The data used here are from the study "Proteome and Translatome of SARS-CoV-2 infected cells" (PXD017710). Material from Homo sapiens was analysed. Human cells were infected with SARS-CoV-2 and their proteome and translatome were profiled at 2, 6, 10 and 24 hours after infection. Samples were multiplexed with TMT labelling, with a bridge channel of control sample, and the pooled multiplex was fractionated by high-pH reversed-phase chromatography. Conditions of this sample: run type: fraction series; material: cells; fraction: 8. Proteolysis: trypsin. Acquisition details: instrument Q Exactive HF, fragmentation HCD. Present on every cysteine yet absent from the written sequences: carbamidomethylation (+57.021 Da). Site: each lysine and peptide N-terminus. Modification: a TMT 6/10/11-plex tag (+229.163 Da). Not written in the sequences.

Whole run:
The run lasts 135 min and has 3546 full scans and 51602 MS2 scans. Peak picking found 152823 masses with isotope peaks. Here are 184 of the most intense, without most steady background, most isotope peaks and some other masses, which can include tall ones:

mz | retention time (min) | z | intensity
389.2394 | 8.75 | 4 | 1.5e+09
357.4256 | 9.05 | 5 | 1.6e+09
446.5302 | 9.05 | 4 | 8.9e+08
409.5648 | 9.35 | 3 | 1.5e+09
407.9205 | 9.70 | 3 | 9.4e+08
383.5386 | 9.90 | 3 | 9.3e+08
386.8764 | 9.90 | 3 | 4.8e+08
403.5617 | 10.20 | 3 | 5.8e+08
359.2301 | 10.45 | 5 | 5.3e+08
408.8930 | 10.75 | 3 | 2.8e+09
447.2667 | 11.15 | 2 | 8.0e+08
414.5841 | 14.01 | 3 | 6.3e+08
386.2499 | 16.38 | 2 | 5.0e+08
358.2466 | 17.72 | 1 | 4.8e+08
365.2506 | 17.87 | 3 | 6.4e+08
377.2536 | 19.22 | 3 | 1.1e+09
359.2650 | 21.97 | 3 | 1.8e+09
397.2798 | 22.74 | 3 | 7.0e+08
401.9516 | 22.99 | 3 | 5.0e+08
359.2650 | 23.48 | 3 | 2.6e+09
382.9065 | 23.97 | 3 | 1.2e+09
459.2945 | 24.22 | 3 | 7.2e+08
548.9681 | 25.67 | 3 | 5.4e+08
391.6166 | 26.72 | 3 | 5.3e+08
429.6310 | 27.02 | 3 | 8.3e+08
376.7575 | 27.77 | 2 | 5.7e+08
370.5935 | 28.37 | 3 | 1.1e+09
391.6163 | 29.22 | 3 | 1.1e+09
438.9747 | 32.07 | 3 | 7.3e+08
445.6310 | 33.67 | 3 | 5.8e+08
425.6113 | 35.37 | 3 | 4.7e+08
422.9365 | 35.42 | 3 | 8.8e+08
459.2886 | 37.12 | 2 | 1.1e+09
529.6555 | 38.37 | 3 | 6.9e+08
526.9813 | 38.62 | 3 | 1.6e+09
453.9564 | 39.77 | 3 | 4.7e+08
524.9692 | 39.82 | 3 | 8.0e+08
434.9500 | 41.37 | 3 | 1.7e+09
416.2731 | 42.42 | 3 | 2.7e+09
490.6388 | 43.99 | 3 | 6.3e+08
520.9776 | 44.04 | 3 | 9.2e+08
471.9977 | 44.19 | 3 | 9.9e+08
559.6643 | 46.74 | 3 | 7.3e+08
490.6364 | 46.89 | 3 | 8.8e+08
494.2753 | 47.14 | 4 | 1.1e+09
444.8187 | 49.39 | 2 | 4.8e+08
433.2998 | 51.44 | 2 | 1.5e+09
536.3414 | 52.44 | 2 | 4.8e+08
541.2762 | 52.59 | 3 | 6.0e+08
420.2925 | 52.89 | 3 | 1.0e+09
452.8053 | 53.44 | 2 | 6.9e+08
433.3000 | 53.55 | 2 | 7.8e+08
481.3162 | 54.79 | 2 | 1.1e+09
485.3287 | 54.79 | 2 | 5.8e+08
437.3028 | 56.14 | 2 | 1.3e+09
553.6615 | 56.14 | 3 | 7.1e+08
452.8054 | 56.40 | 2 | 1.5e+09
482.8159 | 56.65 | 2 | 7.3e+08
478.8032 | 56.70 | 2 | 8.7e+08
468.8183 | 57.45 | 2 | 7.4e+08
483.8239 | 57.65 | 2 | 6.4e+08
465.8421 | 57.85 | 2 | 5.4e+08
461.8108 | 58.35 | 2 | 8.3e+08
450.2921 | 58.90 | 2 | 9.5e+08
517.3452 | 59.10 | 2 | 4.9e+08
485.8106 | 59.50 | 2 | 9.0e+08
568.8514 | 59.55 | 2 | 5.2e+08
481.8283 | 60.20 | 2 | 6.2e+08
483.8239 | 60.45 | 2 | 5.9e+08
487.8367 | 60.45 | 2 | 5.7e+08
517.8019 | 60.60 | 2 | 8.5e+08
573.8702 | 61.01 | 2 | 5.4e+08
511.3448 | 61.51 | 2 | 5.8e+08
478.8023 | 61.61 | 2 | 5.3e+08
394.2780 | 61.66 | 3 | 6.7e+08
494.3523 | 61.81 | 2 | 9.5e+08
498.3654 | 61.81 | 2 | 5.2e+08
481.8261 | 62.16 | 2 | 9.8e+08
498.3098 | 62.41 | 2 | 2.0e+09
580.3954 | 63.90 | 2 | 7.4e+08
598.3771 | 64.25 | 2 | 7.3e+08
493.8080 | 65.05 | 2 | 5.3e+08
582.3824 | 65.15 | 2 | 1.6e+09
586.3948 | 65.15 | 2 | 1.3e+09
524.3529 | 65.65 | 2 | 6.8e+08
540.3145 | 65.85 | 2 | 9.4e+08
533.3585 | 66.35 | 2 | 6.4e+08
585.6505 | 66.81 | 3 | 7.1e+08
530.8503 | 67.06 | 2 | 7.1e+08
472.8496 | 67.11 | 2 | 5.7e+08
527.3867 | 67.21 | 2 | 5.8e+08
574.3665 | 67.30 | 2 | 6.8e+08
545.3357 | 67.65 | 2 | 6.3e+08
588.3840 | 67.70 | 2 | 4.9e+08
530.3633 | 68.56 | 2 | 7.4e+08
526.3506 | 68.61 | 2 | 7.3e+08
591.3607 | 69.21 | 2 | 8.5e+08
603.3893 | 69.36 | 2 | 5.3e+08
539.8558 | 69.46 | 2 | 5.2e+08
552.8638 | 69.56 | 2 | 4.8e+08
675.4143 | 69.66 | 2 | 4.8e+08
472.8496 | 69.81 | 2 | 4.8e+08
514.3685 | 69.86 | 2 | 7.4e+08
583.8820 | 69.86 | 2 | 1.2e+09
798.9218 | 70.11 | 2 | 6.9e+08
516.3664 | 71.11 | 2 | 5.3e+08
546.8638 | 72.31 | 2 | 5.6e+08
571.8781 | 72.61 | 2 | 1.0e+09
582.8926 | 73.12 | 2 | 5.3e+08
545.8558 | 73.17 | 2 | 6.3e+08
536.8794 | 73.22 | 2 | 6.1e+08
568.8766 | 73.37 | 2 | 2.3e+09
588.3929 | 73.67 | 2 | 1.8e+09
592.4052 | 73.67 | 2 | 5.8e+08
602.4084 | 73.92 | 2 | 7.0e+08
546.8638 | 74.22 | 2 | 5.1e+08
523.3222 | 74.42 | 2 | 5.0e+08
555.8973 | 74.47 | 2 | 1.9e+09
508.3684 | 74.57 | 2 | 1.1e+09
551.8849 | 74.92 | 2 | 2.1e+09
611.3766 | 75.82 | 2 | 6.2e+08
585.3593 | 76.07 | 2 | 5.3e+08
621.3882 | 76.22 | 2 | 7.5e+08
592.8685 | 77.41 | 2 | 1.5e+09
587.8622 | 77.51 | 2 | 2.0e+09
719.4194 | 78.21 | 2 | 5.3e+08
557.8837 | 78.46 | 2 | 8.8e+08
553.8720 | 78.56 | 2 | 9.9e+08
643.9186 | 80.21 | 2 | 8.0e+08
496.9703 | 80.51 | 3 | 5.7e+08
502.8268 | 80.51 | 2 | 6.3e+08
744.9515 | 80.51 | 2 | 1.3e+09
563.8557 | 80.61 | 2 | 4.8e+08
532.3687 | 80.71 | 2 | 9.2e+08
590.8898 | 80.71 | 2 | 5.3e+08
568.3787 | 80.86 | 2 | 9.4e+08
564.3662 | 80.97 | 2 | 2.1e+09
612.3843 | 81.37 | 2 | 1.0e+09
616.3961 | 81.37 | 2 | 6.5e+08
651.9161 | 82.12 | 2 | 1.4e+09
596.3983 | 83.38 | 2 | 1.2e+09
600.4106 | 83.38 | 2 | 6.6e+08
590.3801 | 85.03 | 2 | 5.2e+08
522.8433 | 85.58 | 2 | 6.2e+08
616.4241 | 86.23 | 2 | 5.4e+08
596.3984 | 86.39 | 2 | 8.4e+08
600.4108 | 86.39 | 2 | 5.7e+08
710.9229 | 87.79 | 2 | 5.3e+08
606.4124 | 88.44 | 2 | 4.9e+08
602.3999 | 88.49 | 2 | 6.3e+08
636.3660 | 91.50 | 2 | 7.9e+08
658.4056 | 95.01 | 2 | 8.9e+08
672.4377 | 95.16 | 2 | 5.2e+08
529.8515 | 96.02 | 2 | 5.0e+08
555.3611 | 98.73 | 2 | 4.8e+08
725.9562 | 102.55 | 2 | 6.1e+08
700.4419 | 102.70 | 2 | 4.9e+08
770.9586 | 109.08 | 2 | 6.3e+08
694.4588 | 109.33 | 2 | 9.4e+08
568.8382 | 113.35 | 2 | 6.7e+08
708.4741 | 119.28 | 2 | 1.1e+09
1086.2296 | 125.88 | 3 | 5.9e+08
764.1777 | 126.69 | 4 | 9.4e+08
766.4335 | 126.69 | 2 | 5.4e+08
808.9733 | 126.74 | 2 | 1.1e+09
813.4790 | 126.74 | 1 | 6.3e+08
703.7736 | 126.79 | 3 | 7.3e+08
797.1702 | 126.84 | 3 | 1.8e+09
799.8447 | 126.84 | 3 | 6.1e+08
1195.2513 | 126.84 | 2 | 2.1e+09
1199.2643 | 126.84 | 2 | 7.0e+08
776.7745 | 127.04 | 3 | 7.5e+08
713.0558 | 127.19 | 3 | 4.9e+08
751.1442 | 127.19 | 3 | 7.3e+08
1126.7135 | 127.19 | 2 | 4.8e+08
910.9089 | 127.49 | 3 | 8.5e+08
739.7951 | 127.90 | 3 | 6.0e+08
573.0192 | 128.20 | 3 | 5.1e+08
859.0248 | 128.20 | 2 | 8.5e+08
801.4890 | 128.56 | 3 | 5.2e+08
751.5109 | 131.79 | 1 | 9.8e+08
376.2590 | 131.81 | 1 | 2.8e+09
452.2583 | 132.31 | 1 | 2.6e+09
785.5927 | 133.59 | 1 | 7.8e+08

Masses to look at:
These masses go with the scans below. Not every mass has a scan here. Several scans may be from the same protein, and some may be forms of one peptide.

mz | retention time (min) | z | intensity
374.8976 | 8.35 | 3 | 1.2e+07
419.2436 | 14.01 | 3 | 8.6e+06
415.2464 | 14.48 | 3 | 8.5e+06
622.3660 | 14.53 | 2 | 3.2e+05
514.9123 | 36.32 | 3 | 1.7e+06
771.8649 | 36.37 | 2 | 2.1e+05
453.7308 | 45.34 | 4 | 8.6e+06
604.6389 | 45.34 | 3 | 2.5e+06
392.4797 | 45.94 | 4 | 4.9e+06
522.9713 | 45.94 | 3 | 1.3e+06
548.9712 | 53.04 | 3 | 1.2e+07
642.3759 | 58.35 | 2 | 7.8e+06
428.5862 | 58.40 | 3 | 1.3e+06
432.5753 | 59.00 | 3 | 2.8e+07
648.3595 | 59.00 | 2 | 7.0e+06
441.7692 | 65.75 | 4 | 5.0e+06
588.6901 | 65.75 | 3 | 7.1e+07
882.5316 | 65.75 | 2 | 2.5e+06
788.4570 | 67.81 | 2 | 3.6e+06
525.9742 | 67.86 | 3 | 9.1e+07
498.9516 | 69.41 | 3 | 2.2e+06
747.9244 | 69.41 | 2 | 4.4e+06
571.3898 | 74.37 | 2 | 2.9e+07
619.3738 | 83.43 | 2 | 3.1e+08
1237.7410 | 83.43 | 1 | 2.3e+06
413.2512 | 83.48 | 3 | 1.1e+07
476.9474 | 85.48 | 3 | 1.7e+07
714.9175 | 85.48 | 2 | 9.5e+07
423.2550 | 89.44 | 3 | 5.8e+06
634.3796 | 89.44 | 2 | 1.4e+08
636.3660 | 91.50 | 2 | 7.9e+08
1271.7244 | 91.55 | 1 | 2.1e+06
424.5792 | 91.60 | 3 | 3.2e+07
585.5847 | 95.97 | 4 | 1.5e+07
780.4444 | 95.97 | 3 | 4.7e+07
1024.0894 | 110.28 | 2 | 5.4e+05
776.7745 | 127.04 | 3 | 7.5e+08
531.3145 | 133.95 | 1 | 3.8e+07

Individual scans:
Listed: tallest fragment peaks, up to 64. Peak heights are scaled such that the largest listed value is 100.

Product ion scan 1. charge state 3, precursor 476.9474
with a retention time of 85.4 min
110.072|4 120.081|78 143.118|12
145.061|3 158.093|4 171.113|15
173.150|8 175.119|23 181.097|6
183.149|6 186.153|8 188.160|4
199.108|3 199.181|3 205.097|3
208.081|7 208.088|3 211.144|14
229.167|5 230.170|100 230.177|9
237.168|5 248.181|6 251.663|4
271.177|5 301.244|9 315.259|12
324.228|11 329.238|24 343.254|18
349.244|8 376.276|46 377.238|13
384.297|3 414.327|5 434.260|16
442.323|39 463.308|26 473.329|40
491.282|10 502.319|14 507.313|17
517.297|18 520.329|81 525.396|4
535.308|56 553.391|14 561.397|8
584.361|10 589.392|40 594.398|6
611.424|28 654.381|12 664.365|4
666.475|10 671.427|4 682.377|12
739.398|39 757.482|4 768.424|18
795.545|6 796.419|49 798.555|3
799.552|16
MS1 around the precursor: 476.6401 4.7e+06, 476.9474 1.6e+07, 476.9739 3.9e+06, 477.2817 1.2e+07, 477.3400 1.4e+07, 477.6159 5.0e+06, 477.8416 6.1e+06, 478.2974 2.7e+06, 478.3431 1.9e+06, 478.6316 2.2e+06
Shortlist: {"FGTFGGLGSK": "99%"}
Peak identities: 376.276 y(1) | 463.308 y(2) | 520.329 y(3) | 377.238 b(1) | 434.260 b(2) | 535.308 b(3) | 682.377 b(4) | 739.398 b(5) | 796.419 b(6) | 502.319 y(3)-H2O | 251.663 y(3)-H2O++ | 517.297 b(3)-H2O | 664.365 b(4)-H2O | 349.244 a(1) | 507.313 a(3) | 654.381 a(4) | 768.424 a(6) | 143.118 GL-CO internal | 145.061 GS internal | 171.113 GL internal | 205.097 FG internal | 120.081 immonium F | 230.170 cleaved tag

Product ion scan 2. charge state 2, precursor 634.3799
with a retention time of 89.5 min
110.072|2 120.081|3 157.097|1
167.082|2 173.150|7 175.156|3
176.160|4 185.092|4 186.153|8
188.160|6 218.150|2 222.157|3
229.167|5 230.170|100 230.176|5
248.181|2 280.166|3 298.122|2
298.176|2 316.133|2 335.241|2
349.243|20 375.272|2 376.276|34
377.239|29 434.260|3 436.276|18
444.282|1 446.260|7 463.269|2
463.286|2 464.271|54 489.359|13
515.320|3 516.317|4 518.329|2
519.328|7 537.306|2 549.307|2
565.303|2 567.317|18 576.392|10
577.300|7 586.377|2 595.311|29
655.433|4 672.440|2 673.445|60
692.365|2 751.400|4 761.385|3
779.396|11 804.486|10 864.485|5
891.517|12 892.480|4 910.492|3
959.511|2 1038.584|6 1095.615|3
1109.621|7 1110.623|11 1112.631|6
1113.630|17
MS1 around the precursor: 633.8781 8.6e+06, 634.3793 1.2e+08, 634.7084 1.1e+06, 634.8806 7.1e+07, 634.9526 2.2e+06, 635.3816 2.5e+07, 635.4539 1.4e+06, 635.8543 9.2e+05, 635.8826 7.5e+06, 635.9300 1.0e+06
Shortlist: {"FSMPSLK": "99%"}
Peak identities: 376.276 y(1) | 489.359 y(2) | 576.392 y(3) | 673.445 y(4) | 804.486 y(5) | 891.517 y(6) | 446.260 y(6)++ | 377.239 b(1) | 464.271 b(2) | 595.311 b(3) | 692.365 b(4) | 779.396 b(5) | 892.480 b(6) | 655.433 y(4)-H2O | 577.300 b(3)-H2O | 761.385 b(5)-H2O | 349.243 a(1) | 436.276 a(2) | 567.317 a(3) | 751.400 a(5) | 864.485 a(6) | 157.097 PS-CO internal | 167.082 PS-H2O internal | 185.092 PS internal | 280.166 PSL-H2O internal | 298.122 SMP-H2O internal | 298.176 PSL internal | 316.133 SMP internal | 120.081 immonium F | 230.170 cleaved tag

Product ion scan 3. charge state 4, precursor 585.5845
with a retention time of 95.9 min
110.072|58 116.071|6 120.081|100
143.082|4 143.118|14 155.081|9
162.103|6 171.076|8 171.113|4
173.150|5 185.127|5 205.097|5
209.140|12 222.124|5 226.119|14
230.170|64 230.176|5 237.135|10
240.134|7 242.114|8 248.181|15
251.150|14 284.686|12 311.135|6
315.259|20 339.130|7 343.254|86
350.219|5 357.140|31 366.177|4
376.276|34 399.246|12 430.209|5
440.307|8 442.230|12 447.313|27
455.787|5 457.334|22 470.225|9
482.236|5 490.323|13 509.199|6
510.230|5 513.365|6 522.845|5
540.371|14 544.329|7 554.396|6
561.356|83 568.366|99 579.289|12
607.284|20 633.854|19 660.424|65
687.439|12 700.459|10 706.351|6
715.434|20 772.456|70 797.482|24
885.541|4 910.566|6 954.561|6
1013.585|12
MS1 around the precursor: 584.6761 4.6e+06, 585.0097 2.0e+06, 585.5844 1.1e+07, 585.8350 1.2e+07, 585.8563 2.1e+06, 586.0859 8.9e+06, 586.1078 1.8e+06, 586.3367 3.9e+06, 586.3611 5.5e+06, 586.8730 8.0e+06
Shortlist: {"LPQFGISTPGSDLHVNAK": "99%"}
Peak identities: 376.276 y(1) | 447.313 y(2) | 561.356 y(3) | 660.424 y(4) | 797.482 y(5) | 399.246 y(5)++ | 910.566 y(6) | 455.787 y(6)++ | 633.854 y(10)++ | 343.254 b(1) | 440.307 b(2) | 568.366 b(3) | 715.434 b(4) | 772.456 b(5) | 885.541 b(6) | 544.329 y(3)-NH3 | 954.561 b(7)-H2O | 315.259 a(1) | 540.371 a(3) | 687.439 a(4) | 143.118 GI-CO internal | 155.081 PG internal | 171.113 GI internal | 205.097 FG internal | 209.140 HV-CO internal | 226.119 PQ internal | 237.135 HV internal | 242.114 PGS internal | 251.150 LH internal | 350.219 LHV internal | 357.140 PGSD internal | 366.177 DLH internal | 430.209 PQFG internal | 470.225 PGSDL internal | 607.284 PGSDLH internal | 110.072 immonium H | 120.081 immonium F | 230.170 cleaved tag

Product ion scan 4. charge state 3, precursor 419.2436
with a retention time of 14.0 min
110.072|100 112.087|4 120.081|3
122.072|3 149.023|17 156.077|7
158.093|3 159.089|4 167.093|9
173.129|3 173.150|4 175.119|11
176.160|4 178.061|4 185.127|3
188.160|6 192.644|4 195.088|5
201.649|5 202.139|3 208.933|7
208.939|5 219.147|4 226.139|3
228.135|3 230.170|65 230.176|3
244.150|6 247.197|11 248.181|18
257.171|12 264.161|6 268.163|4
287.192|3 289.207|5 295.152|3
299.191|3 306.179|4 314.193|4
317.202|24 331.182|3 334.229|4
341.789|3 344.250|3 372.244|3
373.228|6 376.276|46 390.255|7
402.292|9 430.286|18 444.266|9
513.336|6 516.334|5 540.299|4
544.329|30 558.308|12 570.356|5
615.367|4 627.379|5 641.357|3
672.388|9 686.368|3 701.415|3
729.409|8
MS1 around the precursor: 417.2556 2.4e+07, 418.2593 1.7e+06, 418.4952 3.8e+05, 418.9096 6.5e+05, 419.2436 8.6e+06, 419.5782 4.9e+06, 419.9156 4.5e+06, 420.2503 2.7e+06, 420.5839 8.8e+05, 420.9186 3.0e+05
Shortlist: {"N(deam)VNAGGHK": "90%", "NVN(deam)AGGHK": "5%"}
Peak identities (best match): 376.276 y(1) | 513.336 y(2) | 257.171 y(2)++ | 570.356 y(3) | 627.379 y(4) | 314.193 y(4)++ | 444.266 b(2) | 558.308 b(3) | 686.368 b(5) | 540.299 b(3)-H2O | 317.202 a(1) | 110.072 immonium H | 230.170 cleaved tag

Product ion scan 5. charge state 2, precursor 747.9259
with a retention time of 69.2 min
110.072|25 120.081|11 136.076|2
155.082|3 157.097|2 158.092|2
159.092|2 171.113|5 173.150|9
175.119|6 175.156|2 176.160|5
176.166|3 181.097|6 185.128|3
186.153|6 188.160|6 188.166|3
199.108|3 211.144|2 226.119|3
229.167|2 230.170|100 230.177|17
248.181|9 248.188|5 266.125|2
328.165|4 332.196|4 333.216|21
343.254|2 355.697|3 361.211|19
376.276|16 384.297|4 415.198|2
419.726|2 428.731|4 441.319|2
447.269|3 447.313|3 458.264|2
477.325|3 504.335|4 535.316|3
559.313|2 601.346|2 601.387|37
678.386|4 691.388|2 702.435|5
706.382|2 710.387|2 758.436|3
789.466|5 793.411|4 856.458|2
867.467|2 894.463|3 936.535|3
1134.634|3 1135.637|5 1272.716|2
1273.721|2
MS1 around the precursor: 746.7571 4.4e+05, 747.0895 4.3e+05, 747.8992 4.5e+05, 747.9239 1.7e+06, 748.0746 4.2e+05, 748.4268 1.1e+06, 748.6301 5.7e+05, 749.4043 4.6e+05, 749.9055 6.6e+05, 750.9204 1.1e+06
Shortlist: {"MPTFSTPGAK": "99%"}
Peak identities: 376.276 y(1) | 447.313 y(2) | 504.335 y(3) | 601.387 y(4) | 702.435 y(5) | 789.466 y(6) | 936.535 y(7) | 1134.634 y(9) | 361.211 b(1) | 458.264 b(2) | 559.313 b(3) | 706.382 b(4) | 793.411 b(5) | 894.463 b(6) | 333.216 a(1) | 678.386 a(4) | 226.119 PGA internal | 120.081 immonium F | 230.170 cleaved tag | 1135.637 y(9) M+1

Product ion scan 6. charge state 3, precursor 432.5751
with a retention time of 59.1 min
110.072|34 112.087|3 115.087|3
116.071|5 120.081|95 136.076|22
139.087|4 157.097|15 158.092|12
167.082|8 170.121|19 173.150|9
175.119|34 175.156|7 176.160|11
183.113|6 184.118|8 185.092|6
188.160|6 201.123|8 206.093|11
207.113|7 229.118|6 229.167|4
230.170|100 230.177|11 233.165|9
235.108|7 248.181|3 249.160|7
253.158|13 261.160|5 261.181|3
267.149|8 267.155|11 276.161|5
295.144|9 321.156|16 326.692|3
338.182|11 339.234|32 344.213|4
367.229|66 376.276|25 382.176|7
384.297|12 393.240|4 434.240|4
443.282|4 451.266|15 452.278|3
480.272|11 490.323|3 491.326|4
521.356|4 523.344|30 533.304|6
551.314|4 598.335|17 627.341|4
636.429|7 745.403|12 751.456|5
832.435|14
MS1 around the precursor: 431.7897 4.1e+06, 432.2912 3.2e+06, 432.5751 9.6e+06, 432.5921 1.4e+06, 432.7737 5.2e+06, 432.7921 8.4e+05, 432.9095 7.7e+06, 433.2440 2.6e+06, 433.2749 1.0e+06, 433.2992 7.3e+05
Shortlist: {"HPSFFLYR": "99%"}
Peak identities: 175.119 y(1) | 338.182 y(2) | 451.266 y(3) | 598.335 y(4) | 745.403 y(5) | 832.435 y(6) | 367.229 b(1) | 184.118 b(1)++ | 551.314 b(3) | 276.161 b(3)++ | 158.092 y(1)-NH3 | 321.156 y(2)-NH3 | 434.240 y(3)-NH3 | 533.304 b(3)-H2O | 267.155 b(3)-H2O++ | 339.234 a(1) | 157.097 PS-CO internal | 167.082 PS-H2O internal | 185.092 PS internal | 207.113 SF-CO internal | 233.165 FL-CO internal | 235.108 SF internal | 261.160 FL internal | 267.149 FF-CO internal | 295.144 FF internal | 382.176 SFF internal | 110.072 immonium H | 112.087 immonium R-NH3 | 120.081 immonium F | 136.076 immonium Y | 230.170 cleaved tag

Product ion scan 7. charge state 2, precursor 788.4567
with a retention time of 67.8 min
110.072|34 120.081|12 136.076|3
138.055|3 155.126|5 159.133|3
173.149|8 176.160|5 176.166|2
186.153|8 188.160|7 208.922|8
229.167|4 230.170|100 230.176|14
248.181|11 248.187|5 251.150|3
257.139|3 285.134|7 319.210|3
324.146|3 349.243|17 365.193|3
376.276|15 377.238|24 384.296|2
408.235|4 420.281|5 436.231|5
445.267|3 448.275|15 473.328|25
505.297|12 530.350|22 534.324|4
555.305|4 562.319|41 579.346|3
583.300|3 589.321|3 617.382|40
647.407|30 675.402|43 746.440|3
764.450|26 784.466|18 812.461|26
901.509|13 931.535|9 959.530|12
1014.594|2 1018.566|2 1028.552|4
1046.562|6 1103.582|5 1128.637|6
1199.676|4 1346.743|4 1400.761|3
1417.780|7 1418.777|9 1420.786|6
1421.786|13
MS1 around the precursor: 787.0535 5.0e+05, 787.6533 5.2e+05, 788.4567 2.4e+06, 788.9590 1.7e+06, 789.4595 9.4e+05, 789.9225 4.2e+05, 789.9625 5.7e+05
Shortlist: {"FAGGLHFSGPK": "99%"}
Peak identities: 376.276 y(1) | 473.328 y(2) | 530.350 y(3) | 617.382 y(4) | 764.450 y(5) | 901.509 y(6) | 1014.594 y(7) | 1128.637 y(9) | 1199.676 y(10) | 377.238 b(1) | 448.275 b(2) | 505.297 b(3) | 562.319 b(4) | 675.402 b(5) | 812.461 b(6) | 959.530 b(7) | 1046.562 b(8) | 1103.582 b(9) | 746.440 y(5)-H2O | 1028.552 b(8)-H2O | 349.243 a(1) | 420.281 a(2) | 534.324 a(4) | 647.407 a(5) | 784.466 a(6) | 931.535 a(7) | 1018.566 a(8) | 251.150 LH internal | 257.139 HF-CO internal | 285.134 HF internal | 365.193 GGLH internal | 110.072 immonium H | 120.081 immonium F | 230.170 cleaved tag

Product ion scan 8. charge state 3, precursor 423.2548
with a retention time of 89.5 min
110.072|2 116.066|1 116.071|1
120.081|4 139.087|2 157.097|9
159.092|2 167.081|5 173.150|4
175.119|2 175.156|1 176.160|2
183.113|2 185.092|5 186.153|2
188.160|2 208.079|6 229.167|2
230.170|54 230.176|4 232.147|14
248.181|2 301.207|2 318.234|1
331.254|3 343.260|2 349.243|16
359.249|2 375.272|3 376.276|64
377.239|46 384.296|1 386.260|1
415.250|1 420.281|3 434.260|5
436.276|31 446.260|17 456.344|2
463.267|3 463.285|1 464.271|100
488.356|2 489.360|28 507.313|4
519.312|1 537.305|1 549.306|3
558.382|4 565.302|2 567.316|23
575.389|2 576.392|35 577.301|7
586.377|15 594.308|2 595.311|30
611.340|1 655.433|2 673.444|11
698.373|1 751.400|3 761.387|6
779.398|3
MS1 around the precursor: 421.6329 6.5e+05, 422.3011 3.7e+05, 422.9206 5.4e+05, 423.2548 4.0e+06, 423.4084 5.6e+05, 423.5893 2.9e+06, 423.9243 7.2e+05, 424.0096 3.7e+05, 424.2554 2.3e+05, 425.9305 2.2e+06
The same neutral mass as scan 2, in a different charge state and at about the same time. The peaks in common include scan 2's b(2), b(3), b(5), y(1), y(2), y(3), y(4) and y(6)++.
Shortlist: {"FSMPSLK": "99%"}
Peak identities: 376.276 y(1) | 489.360 y(2) | 576.392 y(3) | 673.444 y(4) | 446.260 y(6)++ | 377.239 b(1) | 464.271 b(2) | 595.311 b(3) | 779.398 b(5) | 359.249 y(1)-NH3 | 558.382 y(3)-H2O | 655.433 y(4)-H2O | 577.301 b(3)-H2O | 761.387 b(5)-H2O | 349.243 a(1) | 436.276 a(2) | 567.316 a(3) | 751.400 a(5) | 157.097 PS-CO internal | 167.081 PS-H2O internal | 185.092 PS internal | 120.081 immonium F | 230.170 cleaved tag

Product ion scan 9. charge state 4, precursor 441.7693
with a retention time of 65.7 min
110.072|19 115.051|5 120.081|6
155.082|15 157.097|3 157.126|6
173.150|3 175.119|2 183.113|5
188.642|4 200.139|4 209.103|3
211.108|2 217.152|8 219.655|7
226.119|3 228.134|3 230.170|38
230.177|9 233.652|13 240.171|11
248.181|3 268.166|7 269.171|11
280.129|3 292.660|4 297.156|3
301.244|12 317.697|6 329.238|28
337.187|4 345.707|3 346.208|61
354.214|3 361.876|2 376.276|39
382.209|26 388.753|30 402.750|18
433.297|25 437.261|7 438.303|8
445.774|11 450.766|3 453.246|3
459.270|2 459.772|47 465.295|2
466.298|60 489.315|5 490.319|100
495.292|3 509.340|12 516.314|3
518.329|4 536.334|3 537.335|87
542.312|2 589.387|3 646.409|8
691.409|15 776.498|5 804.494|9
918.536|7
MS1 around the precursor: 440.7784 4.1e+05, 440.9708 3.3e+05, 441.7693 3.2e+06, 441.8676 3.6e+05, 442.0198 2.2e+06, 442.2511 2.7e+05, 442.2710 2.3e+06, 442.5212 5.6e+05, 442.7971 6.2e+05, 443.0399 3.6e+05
Shortlist: {"VHAPGLNLSGVGGK": "99%"}
Peak identities: 376.276 y(1) | 188.642 y(1)++ | 433.297 y(2) | 217.152 y(2)++ | 490.319 y(3) | 589.387 y(4) | 646.409 y(5) | 329.238 b(1) | 466.298 b(2) | 233.652 b(2)++ | 537.335 b(3) | 269.171 b(3)++ | 317.697 b(4)++ | 691.409 b(5) | 346.208 b(5)++ | 804.494 b(6) | 402.750 b(6)++ | 918.536 b(7) | 459.772 b(7)++ | 516.314 b(8)++ | 450.766 b(7)-H2O++ | 301.244 a(1) | 438.303 a(2) | 509.340 a(3) | 776.498 a(6) | 115.051 GG internal | 155.082 PG internal | 157.097 GV internal | 200.139 LN-CO internal | 209.103 HA internal | 226.119 APG internal | 228.134 LN internal | 268.166 PGL internal | 382.209 PGLN internal | 495.292 PGLNL internal | 110.072 immonium H | 230.170 cleaved tag

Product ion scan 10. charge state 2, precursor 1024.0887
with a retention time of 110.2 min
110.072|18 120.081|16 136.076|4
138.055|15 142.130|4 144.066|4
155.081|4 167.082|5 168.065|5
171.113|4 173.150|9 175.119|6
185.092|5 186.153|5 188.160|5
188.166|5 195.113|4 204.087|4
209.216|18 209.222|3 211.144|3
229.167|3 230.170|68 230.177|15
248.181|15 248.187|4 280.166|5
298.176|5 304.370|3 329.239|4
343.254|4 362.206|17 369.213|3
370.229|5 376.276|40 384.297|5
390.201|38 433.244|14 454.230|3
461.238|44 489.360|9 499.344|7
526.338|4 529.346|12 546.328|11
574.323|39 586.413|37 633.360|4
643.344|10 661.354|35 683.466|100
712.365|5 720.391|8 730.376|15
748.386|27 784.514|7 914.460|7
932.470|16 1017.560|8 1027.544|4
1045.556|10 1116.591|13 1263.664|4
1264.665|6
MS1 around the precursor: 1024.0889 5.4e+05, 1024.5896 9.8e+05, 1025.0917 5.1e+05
Shortlist: {"CALSSPSLAFTPPIK": "99%"}
Peak identities: 376.276 y(1) | 489.360 y(2) | 586.413 y(3) | 683.466 y(4) | 784.514 y(5) | 390.201 b(1) | 461.238 b(2) | 574.323 b(3) | 661.354 b(4) | 748.386 b(5) | 932.470 b(7) | 1045.556 b(8) | 1116.591 b(9) | 1263.664 b(10) | 643.344 b(4)-H2O | 730.376 b(5)-H2O | 914.460 b(7)-H2O | 1027.544 b(8)-H2O | 362.206 a(1) | 433.244 a(2) | 546.328 a(3) | 633.360 a(4) | 720.391 a(5) | 1017.560 a(8) | 167.082 SP-H2O internal | 185.092 SP internal | 195.113 PP internal | 211.144 PI internal | 280.166 PSL-H2O internal | 298.176 PSL internal | 369.213 PSLA internal | 120.081 immonium F | 230.170 cleaved tag | 1264.665 b(10) M+1

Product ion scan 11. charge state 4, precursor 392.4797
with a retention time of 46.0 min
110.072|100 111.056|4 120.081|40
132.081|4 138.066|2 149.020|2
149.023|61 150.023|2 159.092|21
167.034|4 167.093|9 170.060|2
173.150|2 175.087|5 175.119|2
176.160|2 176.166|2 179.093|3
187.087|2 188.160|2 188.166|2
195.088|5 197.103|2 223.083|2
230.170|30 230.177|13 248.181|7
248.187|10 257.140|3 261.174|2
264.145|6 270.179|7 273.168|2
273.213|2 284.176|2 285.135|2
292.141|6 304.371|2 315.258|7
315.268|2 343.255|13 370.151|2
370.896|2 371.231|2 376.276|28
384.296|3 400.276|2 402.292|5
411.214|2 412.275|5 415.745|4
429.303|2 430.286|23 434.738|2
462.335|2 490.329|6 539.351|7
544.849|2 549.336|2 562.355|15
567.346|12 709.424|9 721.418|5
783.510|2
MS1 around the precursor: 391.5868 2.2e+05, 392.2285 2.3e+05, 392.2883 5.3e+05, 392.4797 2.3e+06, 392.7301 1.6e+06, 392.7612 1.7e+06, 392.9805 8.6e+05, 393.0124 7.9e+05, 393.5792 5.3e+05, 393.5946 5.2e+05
Shortlist: {"LSHPGHFWK": "99%"}
Peak identities: 376.276 y(1) | 562.355 y(2) | 709.424 y(3) | 343.255 b(1) | 430.286 b(2) | 567.346 b(3) | 284.176 b(3)++ | 721.418 b(5) | 273.168 y(2)-NH3++ | 412.275 b(2)-H2O | 549.336 b(3)-H2O | 315.258 a(1) | 402.292 a(2) | 539.351 a(3) | 167.093 GH-CO internal | 195.088 GH internal | 257.140 HF-CO internal | 285.135 HF internal | 292.141 HPG internal | 110.072 immonium H | 120.081 immonium F | 159.092 immonium W | 230.170 cleaved tag

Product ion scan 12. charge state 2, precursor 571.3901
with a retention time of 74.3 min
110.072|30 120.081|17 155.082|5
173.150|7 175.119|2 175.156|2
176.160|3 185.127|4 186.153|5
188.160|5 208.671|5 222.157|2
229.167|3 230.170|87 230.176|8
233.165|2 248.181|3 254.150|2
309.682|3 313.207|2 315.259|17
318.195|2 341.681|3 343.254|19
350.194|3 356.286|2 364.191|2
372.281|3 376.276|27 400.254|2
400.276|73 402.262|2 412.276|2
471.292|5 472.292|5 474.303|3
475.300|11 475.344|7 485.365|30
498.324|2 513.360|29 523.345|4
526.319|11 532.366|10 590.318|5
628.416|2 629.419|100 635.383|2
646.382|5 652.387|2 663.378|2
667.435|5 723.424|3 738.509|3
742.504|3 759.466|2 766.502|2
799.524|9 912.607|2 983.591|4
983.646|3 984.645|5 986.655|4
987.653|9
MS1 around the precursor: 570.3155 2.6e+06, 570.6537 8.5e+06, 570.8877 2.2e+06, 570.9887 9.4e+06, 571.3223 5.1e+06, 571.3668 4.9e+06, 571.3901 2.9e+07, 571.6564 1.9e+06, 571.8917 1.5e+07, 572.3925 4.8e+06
Shortlist: {"IGIPGVK": "99%"}
Peak identities: 376.276 y(1) | 475.344 y(2) | 532.366 y(3) | 629.419 y(4) | 742.504 y(5) | 799.524 y(6) | 343.254 b(1) | 400.276 b(2) | 513.360 b(3) | 667.435 b(5) | 766.502 b(6) | 315.259 a(1) | 372.281 a(2) | 485.365 a(3) | 738.509 a(6) | 155.082 PG internal | 254.150 PGV internal | 230.170 cleaved tag

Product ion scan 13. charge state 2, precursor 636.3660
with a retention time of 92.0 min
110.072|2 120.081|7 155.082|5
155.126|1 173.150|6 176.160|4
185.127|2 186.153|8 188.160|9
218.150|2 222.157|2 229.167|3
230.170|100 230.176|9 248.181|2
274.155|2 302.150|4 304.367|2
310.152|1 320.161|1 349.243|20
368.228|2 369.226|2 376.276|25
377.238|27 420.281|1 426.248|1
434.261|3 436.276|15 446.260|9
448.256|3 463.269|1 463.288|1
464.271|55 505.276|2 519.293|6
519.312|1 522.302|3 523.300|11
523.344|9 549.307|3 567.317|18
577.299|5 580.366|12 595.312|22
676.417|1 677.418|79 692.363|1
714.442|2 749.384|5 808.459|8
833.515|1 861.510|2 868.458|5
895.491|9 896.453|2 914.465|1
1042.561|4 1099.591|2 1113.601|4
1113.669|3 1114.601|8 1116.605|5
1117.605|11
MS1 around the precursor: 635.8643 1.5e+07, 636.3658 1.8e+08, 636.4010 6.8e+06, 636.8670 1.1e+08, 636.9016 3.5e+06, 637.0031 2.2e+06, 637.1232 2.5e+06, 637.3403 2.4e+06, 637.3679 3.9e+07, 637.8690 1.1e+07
Shortlist: {"FSMPGFK": "99%"}
Peak identities: 376.276 y(1) | 523.344 y(2) | 580.366 y(3) | 677.418 y(4) | 808.459 y(5) | 895.491 y(6) | 377.238 b(1) | 464.271 b(2) | 595.312 b(3) | 692.363 b(4) | 749.384 b(5) | 896.453 b(6) | 446.260 b(2)-H2O | 577.299 b(3)-H2O | 349.243 a(1) | 436.276 a(2) | 567.317 a(3) | 868.458 a(6) | 155.082 PG internal | 302.150 PGF internal | 120.081 immonium F | 230.170 cleaved tag

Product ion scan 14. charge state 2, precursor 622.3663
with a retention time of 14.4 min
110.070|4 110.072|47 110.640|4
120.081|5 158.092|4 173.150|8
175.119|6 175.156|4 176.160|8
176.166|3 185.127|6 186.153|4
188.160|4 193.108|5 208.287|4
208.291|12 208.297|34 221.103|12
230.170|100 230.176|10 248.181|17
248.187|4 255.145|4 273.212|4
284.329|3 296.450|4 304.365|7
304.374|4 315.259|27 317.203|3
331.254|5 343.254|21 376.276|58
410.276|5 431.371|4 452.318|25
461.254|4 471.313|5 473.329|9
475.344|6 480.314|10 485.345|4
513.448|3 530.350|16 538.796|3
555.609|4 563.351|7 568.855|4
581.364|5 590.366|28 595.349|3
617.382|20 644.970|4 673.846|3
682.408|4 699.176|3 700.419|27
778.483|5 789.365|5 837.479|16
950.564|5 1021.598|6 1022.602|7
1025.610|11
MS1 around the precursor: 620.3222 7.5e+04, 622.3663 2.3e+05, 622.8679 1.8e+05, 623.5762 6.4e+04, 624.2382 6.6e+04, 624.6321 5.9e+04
Shortlist: {"IHM(ox)SGPK": "99%"}
Peak identities: 376.276 y(1) | 473.329 y(2) | 530.350 y(3) | 617.382 y(4) | 343.254 b(1) | 480.314 b(2) | 700.419 y(5)-CH4SO | 837.479 y(6)-CH4SO | 563.351 b(3)-CH4SO | 315.259 a(1) | 452.318 a(2) | 590.366 precursor-CH4SO++ | 110.072 immonium H | 230.170 cleaved tag

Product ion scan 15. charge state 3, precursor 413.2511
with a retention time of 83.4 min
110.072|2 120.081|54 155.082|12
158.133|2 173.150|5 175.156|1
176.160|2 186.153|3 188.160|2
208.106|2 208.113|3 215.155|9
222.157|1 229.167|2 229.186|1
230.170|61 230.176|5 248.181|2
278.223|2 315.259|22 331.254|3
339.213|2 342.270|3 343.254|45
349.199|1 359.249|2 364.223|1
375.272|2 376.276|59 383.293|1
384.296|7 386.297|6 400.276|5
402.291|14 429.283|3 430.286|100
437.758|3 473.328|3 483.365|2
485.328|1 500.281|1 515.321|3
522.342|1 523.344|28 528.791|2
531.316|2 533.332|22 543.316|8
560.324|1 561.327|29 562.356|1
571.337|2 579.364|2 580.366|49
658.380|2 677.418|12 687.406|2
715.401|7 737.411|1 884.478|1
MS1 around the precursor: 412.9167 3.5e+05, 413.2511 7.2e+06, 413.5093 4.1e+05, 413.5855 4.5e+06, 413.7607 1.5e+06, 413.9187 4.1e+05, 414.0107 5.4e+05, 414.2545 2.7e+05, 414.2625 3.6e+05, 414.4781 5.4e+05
Shortlist: {"ISMPGFK": "99%"}
Peak identities: 376.276 y(1) | 523.344 y(2) | 580.366 y(3) | 677.418 y(4) | 339.213 y(4)++ | 343.254 b(1) | 430.286 b(2) | 561.327 b(3) | 658.380 b(4) | 715.401 b(5) | 359.249 y(1)-NH3 | 562.356 y(3)-H2O | 543.316 b(3)-H2O | 315.259 a(1) | 402.291 a(2) | 533.332 a(3) | 687.406 a(5) | 155.082 PG internal | 120.081 immonium F | 230.170 cleaved tag

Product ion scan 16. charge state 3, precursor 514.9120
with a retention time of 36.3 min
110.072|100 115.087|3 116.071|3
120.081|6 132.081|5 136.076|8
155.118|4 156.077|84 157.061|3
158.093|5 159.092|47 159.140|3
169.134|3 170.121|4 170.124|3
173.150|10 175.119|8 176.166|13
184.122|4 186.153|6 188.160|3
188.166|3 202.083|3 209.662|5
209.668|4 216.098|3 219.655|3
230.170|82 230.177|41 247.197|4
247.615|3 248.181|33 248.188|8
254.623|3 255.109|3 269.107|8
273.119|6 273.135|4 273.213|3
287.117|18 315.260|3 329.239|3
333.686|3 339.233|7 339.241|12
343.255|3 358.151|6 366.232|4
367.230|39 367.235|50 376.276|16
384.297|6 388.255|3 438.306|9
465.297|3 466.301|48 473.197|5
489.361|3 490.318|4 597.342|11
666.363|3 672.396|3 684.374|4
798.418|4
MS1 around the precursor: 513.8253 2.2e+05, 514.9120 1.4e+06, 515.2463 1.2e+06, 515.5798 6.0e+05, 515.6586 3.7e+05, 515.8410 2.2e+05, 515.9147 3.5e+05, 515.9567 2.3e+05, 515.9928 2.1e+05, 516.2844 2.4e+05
Shortlist: {"HVMSNTGNWMH": "99%"}
Peak identities: 156.077 y(1) | 287.117 y(2) | 473.197 y(3) | 367.230 b(1) | 184.122 b(1)++ | 466.301 b(2) | 597.342 b(3) | 684.374 b(4) | 798.418 b(5) | 269.107 y(2)-H2O | 666.363 b(4)-H2O | 333.686 b(4)-H2O++ | 339.233 a(1) | 438.306 a(2) | 202.083 SN internal | 216.098 NT internal | 255.109 NTG-H2O internal | 273.119 NTG internal | 358.151 GNW internal | 110.072 immonium H | 159.092 immonium W | 230.170 cleaved tag

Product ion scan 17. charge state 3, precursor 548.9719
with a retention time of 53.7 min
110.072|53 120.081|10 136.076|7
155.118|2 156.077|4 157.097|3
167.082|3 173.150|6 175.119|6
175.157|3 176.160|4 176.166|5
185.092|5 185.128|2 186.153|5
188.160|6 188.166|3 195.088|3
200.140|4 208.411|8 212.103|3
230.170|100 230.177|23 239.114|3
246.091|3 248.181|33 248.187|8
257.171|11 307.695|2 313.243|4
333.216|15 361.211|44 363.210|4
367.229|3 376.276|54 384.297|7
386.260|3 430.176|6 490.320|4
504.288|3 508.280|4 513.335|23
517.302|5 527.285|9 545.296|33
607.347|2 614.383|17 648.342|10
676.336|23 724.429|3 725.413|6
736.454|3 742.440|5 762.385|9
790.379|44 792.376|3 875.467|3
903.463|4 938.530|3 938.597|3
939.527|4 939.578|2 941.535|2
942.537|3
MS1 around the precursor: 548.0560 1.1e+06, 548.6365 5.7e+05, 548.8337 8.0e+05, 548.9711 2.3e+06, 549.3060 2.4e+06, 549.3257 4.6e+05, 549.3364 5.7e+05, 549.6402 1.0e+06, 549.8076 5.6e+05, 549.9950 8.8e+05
Shortlist: {"MPSMNIQTHK": "99%"}
Peak identities: 376.276 y(1) | 513.335 y(2) | 257.171 y(2)++ | 614.383 y(3) | 307.695 y(3)++ | 742.440 y(4) | 361.211 b(1) | 545.296 b(3) | 676.336 b(4) | 790.379 b(5) | 903.463 b(6) | 724.429 y(4)-H2O | 725.413 y(4)-NH3 | 363.210 y(4)-NH3++ | 527.285 b(3)-H2O | 333.216 a(1) | 517.302 a(3) | 648.342 a(4) | 762.385 a(5) | 875.467 a(6) | 157.097 PS-CO internal | 167.082 PS-H2O internal | 185.092 PS internal | 239.114 TH internal | 246.091 MN internal | 430.176 PSMN internal | 110.072 immonium H | 230.170 cleaved tag

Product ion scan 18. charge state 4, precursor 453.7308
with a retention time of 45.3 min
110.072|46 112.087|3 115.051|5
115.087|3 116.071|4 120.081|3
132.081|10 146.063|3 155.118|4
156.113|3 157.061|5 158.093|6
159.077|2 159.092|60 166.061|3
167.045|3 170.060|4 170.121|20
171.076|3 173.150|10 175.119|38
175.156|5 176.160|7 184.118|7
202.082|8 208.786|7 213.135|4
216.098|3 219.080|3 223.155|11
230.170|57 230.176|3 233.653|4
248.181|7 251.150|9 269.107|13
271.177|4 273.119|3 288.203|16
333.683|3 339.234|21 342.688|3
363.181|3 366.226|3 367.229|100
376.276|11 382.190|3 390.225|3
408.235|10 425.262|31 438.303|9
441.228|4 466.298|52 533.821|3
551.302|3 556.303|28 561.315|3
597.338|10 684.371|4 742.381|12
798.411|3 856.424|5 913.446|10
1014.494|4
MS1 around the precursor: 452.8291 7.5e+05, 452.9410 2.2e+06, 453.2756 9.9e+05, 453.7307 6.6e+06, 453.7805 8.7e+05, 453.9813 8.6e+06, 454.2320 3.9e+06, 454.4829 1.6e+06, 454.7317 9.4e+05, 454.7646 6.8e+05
Relative to scan 16, the neutral mass is about 269.18 Da heavier. The peaks in common include that scan's b(1), b(1)++, b(2), b(3), b(4) and b(5). Shifted by that mass: scan 16's y(1) to 425.262 (y(3) here), y(2) to 556.303 (y(4) here), y(3) to 742.381 (y(5) here).
Shortlist: {"HVMSNTGNWMHIR": "99%"}
Peak identities: 175.119 y(1) | 288.203 y(2) | 425.262 y(3) | 213.135 y(3)++ | 556.303 y(4) | 742.381 y(5) | 856.424 y(6) | 913.446 y(7) | 1014.494 y(8) | 367.229 b(1) | 184.118 b(1)++ | 466.298 b(2) | 233.653 b(2)++ | 597.338 b(3) | 684.371 b(4) | 342.688 b(4)++ | 798.411 b(5) | 158.093 y(1)-NH3 | 271.177 y(2)-NH3 | 408.235 y(3)-NH3 | 363.181 y(5)-NH3++ | 333.683 b(4)-H2O++ | 441.228 b(6)-H2O++ | 339.234 a(1) | 438.303 a(2) | 159.077 TG internal | 202.082 SN internal | 216.098 NT internal | 219.080 MS internal | 223.155 HI-CO internal | 251.150 HI internal | 269.107 MH internal | 273.119 NTG internal | 382.190 MHI internal | 110.072 immonium H | 112.087 immonium R-NH3 | 159.092 immonium W | 230.170 cleaved tag

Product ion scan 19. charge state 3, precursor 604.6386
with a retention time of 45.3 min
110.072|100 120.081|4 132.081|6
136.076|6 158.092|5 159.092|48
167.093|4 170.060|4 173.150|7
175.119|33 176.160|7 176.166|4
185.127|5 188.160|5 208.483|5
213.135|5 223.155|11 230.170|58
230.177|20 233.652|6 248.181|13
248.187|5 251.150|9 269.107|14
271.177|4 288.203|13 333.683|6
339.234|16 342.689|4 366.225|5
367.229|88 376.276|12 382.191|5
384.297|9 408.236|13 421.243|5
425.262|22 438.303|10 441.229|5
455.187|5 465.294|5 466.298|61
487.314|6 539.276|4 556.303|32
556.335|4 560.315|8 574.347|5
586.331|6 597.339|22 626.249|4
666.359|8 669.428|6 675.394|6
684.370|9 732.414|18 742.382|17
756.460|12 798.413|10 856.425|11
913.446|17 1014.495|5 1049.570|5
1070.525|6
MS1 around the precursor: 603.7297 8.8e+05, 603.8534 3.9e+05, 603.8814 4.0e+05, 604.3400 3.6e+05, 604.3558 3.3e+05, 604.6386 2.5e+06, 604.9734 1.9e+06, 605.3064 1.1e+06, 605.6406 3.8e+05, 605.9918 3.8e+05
Same neutral mass as scan 18, at another charge and at about the same time. Recurring here: scan 18's y(2), y(3), y(3)++, y(4), y(5), y(6), y(7) and y(8).
Shortlist: {"HVMSNTGNWMHIR": "99%"}
Peak identities: 175.119 y(1) | 288.203 y(2) | 425.262 y(3) | 213.135 y(3)++ | 556.303 y(4) | 742.382 y(5) | 856.425 y(6) | 913.446 y(7) | 1014.495 y(8) | 367.229 b(1) | 466.298 b(2) | 233.652 b(2)++ | 597.339 b(3) | 684.370 b(4) | 342.689 b(4)++ | 798.413 b(5) | 1070.525 b(8) | 158.092 y(1)-NH3 | 271.177 y(2)-NH3 | 408.236 y(3)-NH3 | 539.276 y(4)-NH3 | 666.359 b(4)-H2O | 333.683 b(4)-H2O++ | 441.229 b(6)-H2O++ | 339.234 a(1) | 438.303 a(2) | 223.155 HI-CO internal | 251.150 HI internal | 269.107 MH internal | 382.191 MHI internal | 455.187 WMH internal | 110.072 immonium H | 159.092 immonium W | 230.170 cleaved tag

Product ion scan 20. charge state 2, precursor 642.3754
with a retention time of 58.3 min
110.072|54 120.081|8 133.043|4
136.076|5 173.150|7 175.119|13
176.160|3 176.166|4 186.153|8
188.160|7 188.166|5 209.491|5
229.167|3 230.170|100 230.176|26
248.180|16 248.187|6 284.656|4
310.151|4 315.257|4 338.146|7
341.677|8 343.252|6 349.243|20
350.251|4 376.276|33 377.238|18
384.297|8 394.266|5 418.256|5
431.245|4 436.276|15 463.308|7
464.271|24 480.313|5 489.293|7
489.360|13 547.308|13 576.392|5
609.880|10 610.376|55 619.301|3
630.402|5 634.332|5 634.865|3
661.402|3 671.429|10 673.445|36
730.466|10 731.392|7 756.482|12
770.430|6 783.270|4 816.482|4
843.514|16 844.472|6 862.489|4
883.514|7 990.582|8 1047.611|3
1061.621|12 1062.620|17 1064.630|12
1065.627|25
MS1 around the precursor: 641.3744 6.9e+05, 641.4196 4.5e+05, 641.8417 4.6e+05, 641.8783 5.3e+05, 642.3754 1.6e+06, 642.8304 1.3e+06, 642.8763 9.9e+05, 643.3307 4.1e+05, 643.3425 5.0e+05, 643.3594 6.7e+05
Relative to scan 2, this peptide measures about 15.99 Da heavier. The peaks in common include that scan's b(1), b(2), y(1), y(2), y(3) and y(4).
Shortlist: {"FSM(ox)PSLK": "99%"}
Peak identities: 376.276 y(1) | 489.360 y(2) | 576.392 y(3) | 673.445 y(4) | 377.238 b(1) | 464.271 b(2) | 756.482 y(5)-CH4SO | 843.514 y(6)-CH4SO | 547.308 b(3)-CH4SO | 731.392 b(5)-CH4SO | 844.472 b(6)-CH4SO | 349.243 a(1) | 436.276 a(2) | 610.376 precursor-CH4SO++ | 120.081 immonium F | 230.170 cleaved tag

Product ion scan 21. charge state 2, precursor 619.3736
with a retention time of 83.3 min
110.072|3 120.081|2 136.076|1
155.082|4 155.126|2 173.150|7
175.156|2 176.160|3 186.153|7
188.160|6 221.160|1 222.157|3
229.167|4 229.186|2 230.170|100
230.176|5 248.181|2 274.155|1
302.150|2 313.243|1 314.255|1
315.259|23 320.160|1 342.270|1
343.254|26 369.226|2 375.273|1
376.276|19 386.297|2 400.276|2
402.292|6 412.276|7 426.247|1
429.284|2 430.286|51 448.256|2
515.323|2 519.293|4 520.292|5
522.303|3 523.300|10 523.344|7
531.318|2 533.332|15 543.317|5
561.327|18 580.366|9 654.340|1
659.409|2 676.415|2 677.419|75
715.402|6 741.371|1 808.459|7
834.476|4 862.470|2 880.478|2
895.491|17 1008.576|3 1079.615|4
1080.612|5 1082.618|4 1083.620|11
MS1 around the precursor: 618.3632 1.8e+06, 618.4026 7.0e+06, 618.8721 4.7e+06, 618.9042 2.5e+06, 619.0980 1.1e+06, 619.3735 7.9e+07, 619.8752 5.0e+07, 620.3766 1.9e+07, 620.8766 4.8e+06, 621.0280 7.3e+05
The same neutral mass as scan 15, at another charge and at about the same time. Recurring here: that scan's b(1), b(2), b(3), b(5), y(1), y(2), y(3) and y(4).
Shortlist: {"ISMPGFK": "99%"}
Peak identities: 376.276 y(1) | 523.344 y(2) | 580.366 y(3) | 677.419 y(4) | 808.459 y(5) | 895.491 y(6) | 343.254 b(1) | 430.286 b(2) | 561.327 b(3) | 715.402 b(5) | 862.470 b(6) | 659.409 y(4)-H2O | 412.276 b(2)-H2O | 543.317 b(3)-H2O | 315.259 a(1) | 402.292 a(2) | 533.332 a(3) | 834.476 a(6) | 155.082 PG internal | 302.150 PGF internal | 120.081 immonium F | 230.170 cleaved tag

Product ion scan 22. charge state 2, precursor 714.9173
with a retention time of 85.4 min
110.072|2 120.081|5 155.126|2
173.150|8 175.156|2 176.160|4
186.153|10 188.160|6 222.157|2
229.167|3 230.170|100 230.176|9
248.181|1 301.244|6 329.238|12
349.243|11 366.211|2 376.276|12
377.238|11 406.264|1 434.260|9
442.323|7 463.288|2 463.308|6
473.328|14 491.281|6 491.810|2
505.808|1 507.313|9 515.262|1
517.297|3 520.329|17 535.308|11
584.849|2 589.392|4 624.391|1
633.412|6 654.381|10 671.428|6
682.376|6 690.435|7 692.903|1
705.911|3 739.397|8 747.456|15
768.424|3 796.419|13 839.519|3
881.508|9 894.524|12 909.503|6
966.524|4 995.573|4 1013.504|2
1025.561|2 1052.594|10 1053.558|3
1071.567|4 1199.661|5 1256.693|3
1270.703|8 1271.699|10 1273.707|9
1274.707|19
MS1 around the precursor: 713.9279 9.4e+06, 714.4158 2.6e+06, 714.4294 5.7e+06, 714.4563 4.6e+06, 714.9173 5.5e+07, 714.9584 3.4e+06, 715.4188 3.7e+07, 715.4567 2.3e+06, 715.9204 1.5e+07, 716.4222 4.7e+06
The same neutral mass as scan 1, in a different charge state and at about the same time. The peaks in common include scan 1's b(2), b(3), b(4), b(5), b(6), y(1), y(2) and y(3).
Shortlist: {"FGTFGGLGSK": "99%"}
Peak identities: 376.276 y(1) | 463.308 y(2) | 520.329 y(3) | 633.412 y(4) | 690.435 y(5) | 747.456 y(6) | 894.524 y(7) | 995.573 y(8) | 1052.594 y(9) | 377.238 b(1) | 434.260 b(2) | 535.308 b(3) | 682.376 b(4) | 739.397 b(5) | 796.419 b(6) | 909.503 b(7) | 966.524 b(8) | 1053.558 b(9) | 517.297 b(3)-H2O | 349.243 a(1) | 406.264 a(2) | 507.313 a(3) | 654.381 a(4) | 768.424 a(6) | 881.508 a(7) | 1025.561 a(9) | 705.911 precursor-H2O++ | 120.081 immonium F | 230.170 cleaved tag

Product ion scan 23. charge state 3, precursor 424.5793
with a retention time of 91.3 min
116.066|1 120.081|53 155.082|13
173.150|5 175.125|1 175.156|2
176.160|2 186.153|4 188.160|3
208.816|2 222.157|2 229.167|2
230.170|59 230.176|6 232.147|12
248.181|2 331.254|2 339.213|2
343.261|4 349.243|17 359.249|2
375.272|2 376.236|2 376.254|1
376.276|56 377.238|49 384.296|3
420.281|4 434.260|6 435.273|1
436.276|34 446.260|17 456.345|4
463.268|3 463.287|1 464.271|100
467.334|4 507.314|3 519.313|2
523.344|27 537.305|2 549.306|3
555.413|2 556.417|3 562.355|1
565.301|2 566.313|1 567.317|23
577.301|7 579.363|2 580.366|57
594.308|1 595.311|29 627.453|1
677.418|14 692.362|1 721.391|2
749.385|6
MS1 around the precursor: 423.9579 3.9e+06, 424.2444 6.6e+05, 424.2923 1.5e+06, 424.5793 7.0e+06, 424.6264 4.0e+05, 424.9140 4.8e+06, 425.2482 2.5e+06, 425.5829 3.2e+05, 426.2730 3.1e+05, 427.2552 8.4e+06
Same neutral mass as scan 13, at another charge. Recurring here: scan 13's b(2), b(3), b(4), b(5), y(1), y(2), y(3) and y(4).
Shortlist: {"FSMPGFK": "99%"}
Peak identities: 376.276 y(1) | 523.344 y(2) | 580.366 y(3) | 677.418 y(4) | 339.213 y(4)++ | 377.238 b(1) | 464.271 b(2) | 595.311 b(3) | 692.362 b(4) | 749.385 b(5) | 359.249 y(1)-NH3 | 562.355 y(3)-H2O | 446.260 b(2)-H2O | 577.301 b(3)-H2O | 349.243 a(1) | 436.276 a(2) | 567.317 a(3) | 721.391 a(5) | 155.082 PG internal | 120.081 immonium F | 230.170 cleaved tag

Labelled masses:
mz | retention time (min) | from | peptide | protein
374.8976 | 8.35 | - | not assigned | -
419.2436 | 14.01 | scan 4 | N(deam)VNAGGHK (site uncertain) | VDAC1
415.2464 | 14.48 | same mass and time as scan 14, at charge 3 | IHM(ox)SGPK | AHNAK
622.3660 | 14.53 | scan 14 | IHM(ox)SGPK | AHNAK
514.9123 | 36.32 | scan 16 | HVMSNTGNWMH | NUP35
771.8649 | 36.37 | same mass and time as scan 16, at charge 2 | HVMSNTGNWMH | NUP35
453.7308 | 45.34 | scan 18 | HVMSNTGNWMHIR | NUP35
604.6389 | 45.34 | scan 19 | HVMSNTGNWMHIR | NUP35
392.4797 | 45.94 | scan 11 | LSHPGHFWK | KSR1 (or a close relative)
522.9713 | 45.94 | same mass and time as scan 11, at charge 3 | LSHPGHFWK | KSR1 (or a close relative)
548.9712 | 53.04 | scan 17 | MPSMNIQTHK | AHNAK
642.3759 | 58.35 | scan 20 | FSM(ox)PSLK | AHNAK
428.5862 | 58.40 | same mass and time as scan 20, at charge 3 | FSM(ox)PSLK | AHNAK
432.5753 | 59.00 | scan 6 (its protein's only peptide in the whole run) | HPSFFLYR | CTSS (rests on one peptide)
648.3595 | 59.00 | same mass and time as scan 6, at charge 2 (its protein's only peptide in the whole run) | HPSFFLYR | CTSS (rests on one peptide)
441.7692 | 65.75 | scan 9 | VHAPGLNLSGVGGK | AHNAK
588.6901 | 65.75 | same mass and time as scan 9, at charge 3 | VHAPGLNLSGVGGK | AHNAK
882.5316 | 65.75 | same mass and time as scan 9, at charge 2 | VHAPGLNLSGVGGK | AHNAK
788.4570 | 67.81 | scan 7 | FAGGLHFSGPK | AHNAK
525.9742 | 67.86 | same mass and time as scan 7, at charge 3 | FAGGLHFSGPK | AHNAK
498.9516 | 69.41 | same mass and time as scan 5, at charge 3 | MPTFSTPGAK | AHNAK
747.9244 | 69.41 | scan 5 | MPTFSTPGAK | AHNAK
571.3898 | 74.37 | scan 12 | IGIPGVK | AHNAK
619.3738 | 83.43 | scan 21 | ISMPGFK | AHNAK
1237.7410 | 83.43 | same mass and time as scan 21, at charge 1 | ISMPGFK | AHNAK
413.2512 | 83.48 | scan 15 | ISMPGFK | AHNAK
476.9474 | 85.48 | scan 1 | FGTFGGLGSK | AHNAK
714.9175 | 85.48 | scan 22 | FGTFGGLGSK | AHNAK
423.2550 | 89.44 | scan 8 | FSMPSLK | AHNAK
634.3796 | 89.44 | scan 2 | FSMPSLK | AHNAK
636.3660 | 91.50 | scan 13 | FSMPGFK | AHNAK
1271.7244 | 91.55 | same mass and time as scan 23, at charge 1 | FSMPGFK | AHNAK
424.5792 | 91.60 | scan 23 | FSMPGFK | AHNAK
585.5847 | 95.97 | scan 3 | LPQFGISTPGSDLHVNAK | AHNAK
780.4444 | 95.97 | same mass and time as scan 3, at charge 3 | LPQFGISTPGSDLHVNAK | AHNAK
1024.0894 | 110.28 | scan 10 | CALSSPSLAFTPPIK | NUP35
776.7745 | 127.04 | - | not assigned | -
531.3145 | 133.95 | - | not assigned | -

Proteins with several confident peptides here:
- Scans 1, 2, 3, 5, 7, 8, 9, 12, 13, 14, 15, 17, 20, 21, 22 and 23: 11 peptides of Neuroblast differentiation-associated protein AHNAK (AHNAK, Q09666). These scans cover residues 633-642, 885-891, 1006-1012, 1569-1578, 2774-2780, 5028-5034, 5241-5247, 5324-5337, 5408-5425, 5613-5623 and 5822-5831 of its 5890 residues.
- Scans 10, 16, 18 and 19: 3 peptides of Nucleoporin NUP35 (NUP35, Q8NFH5). These scans cover residues 202-214 and 255-269 of its 326 residues.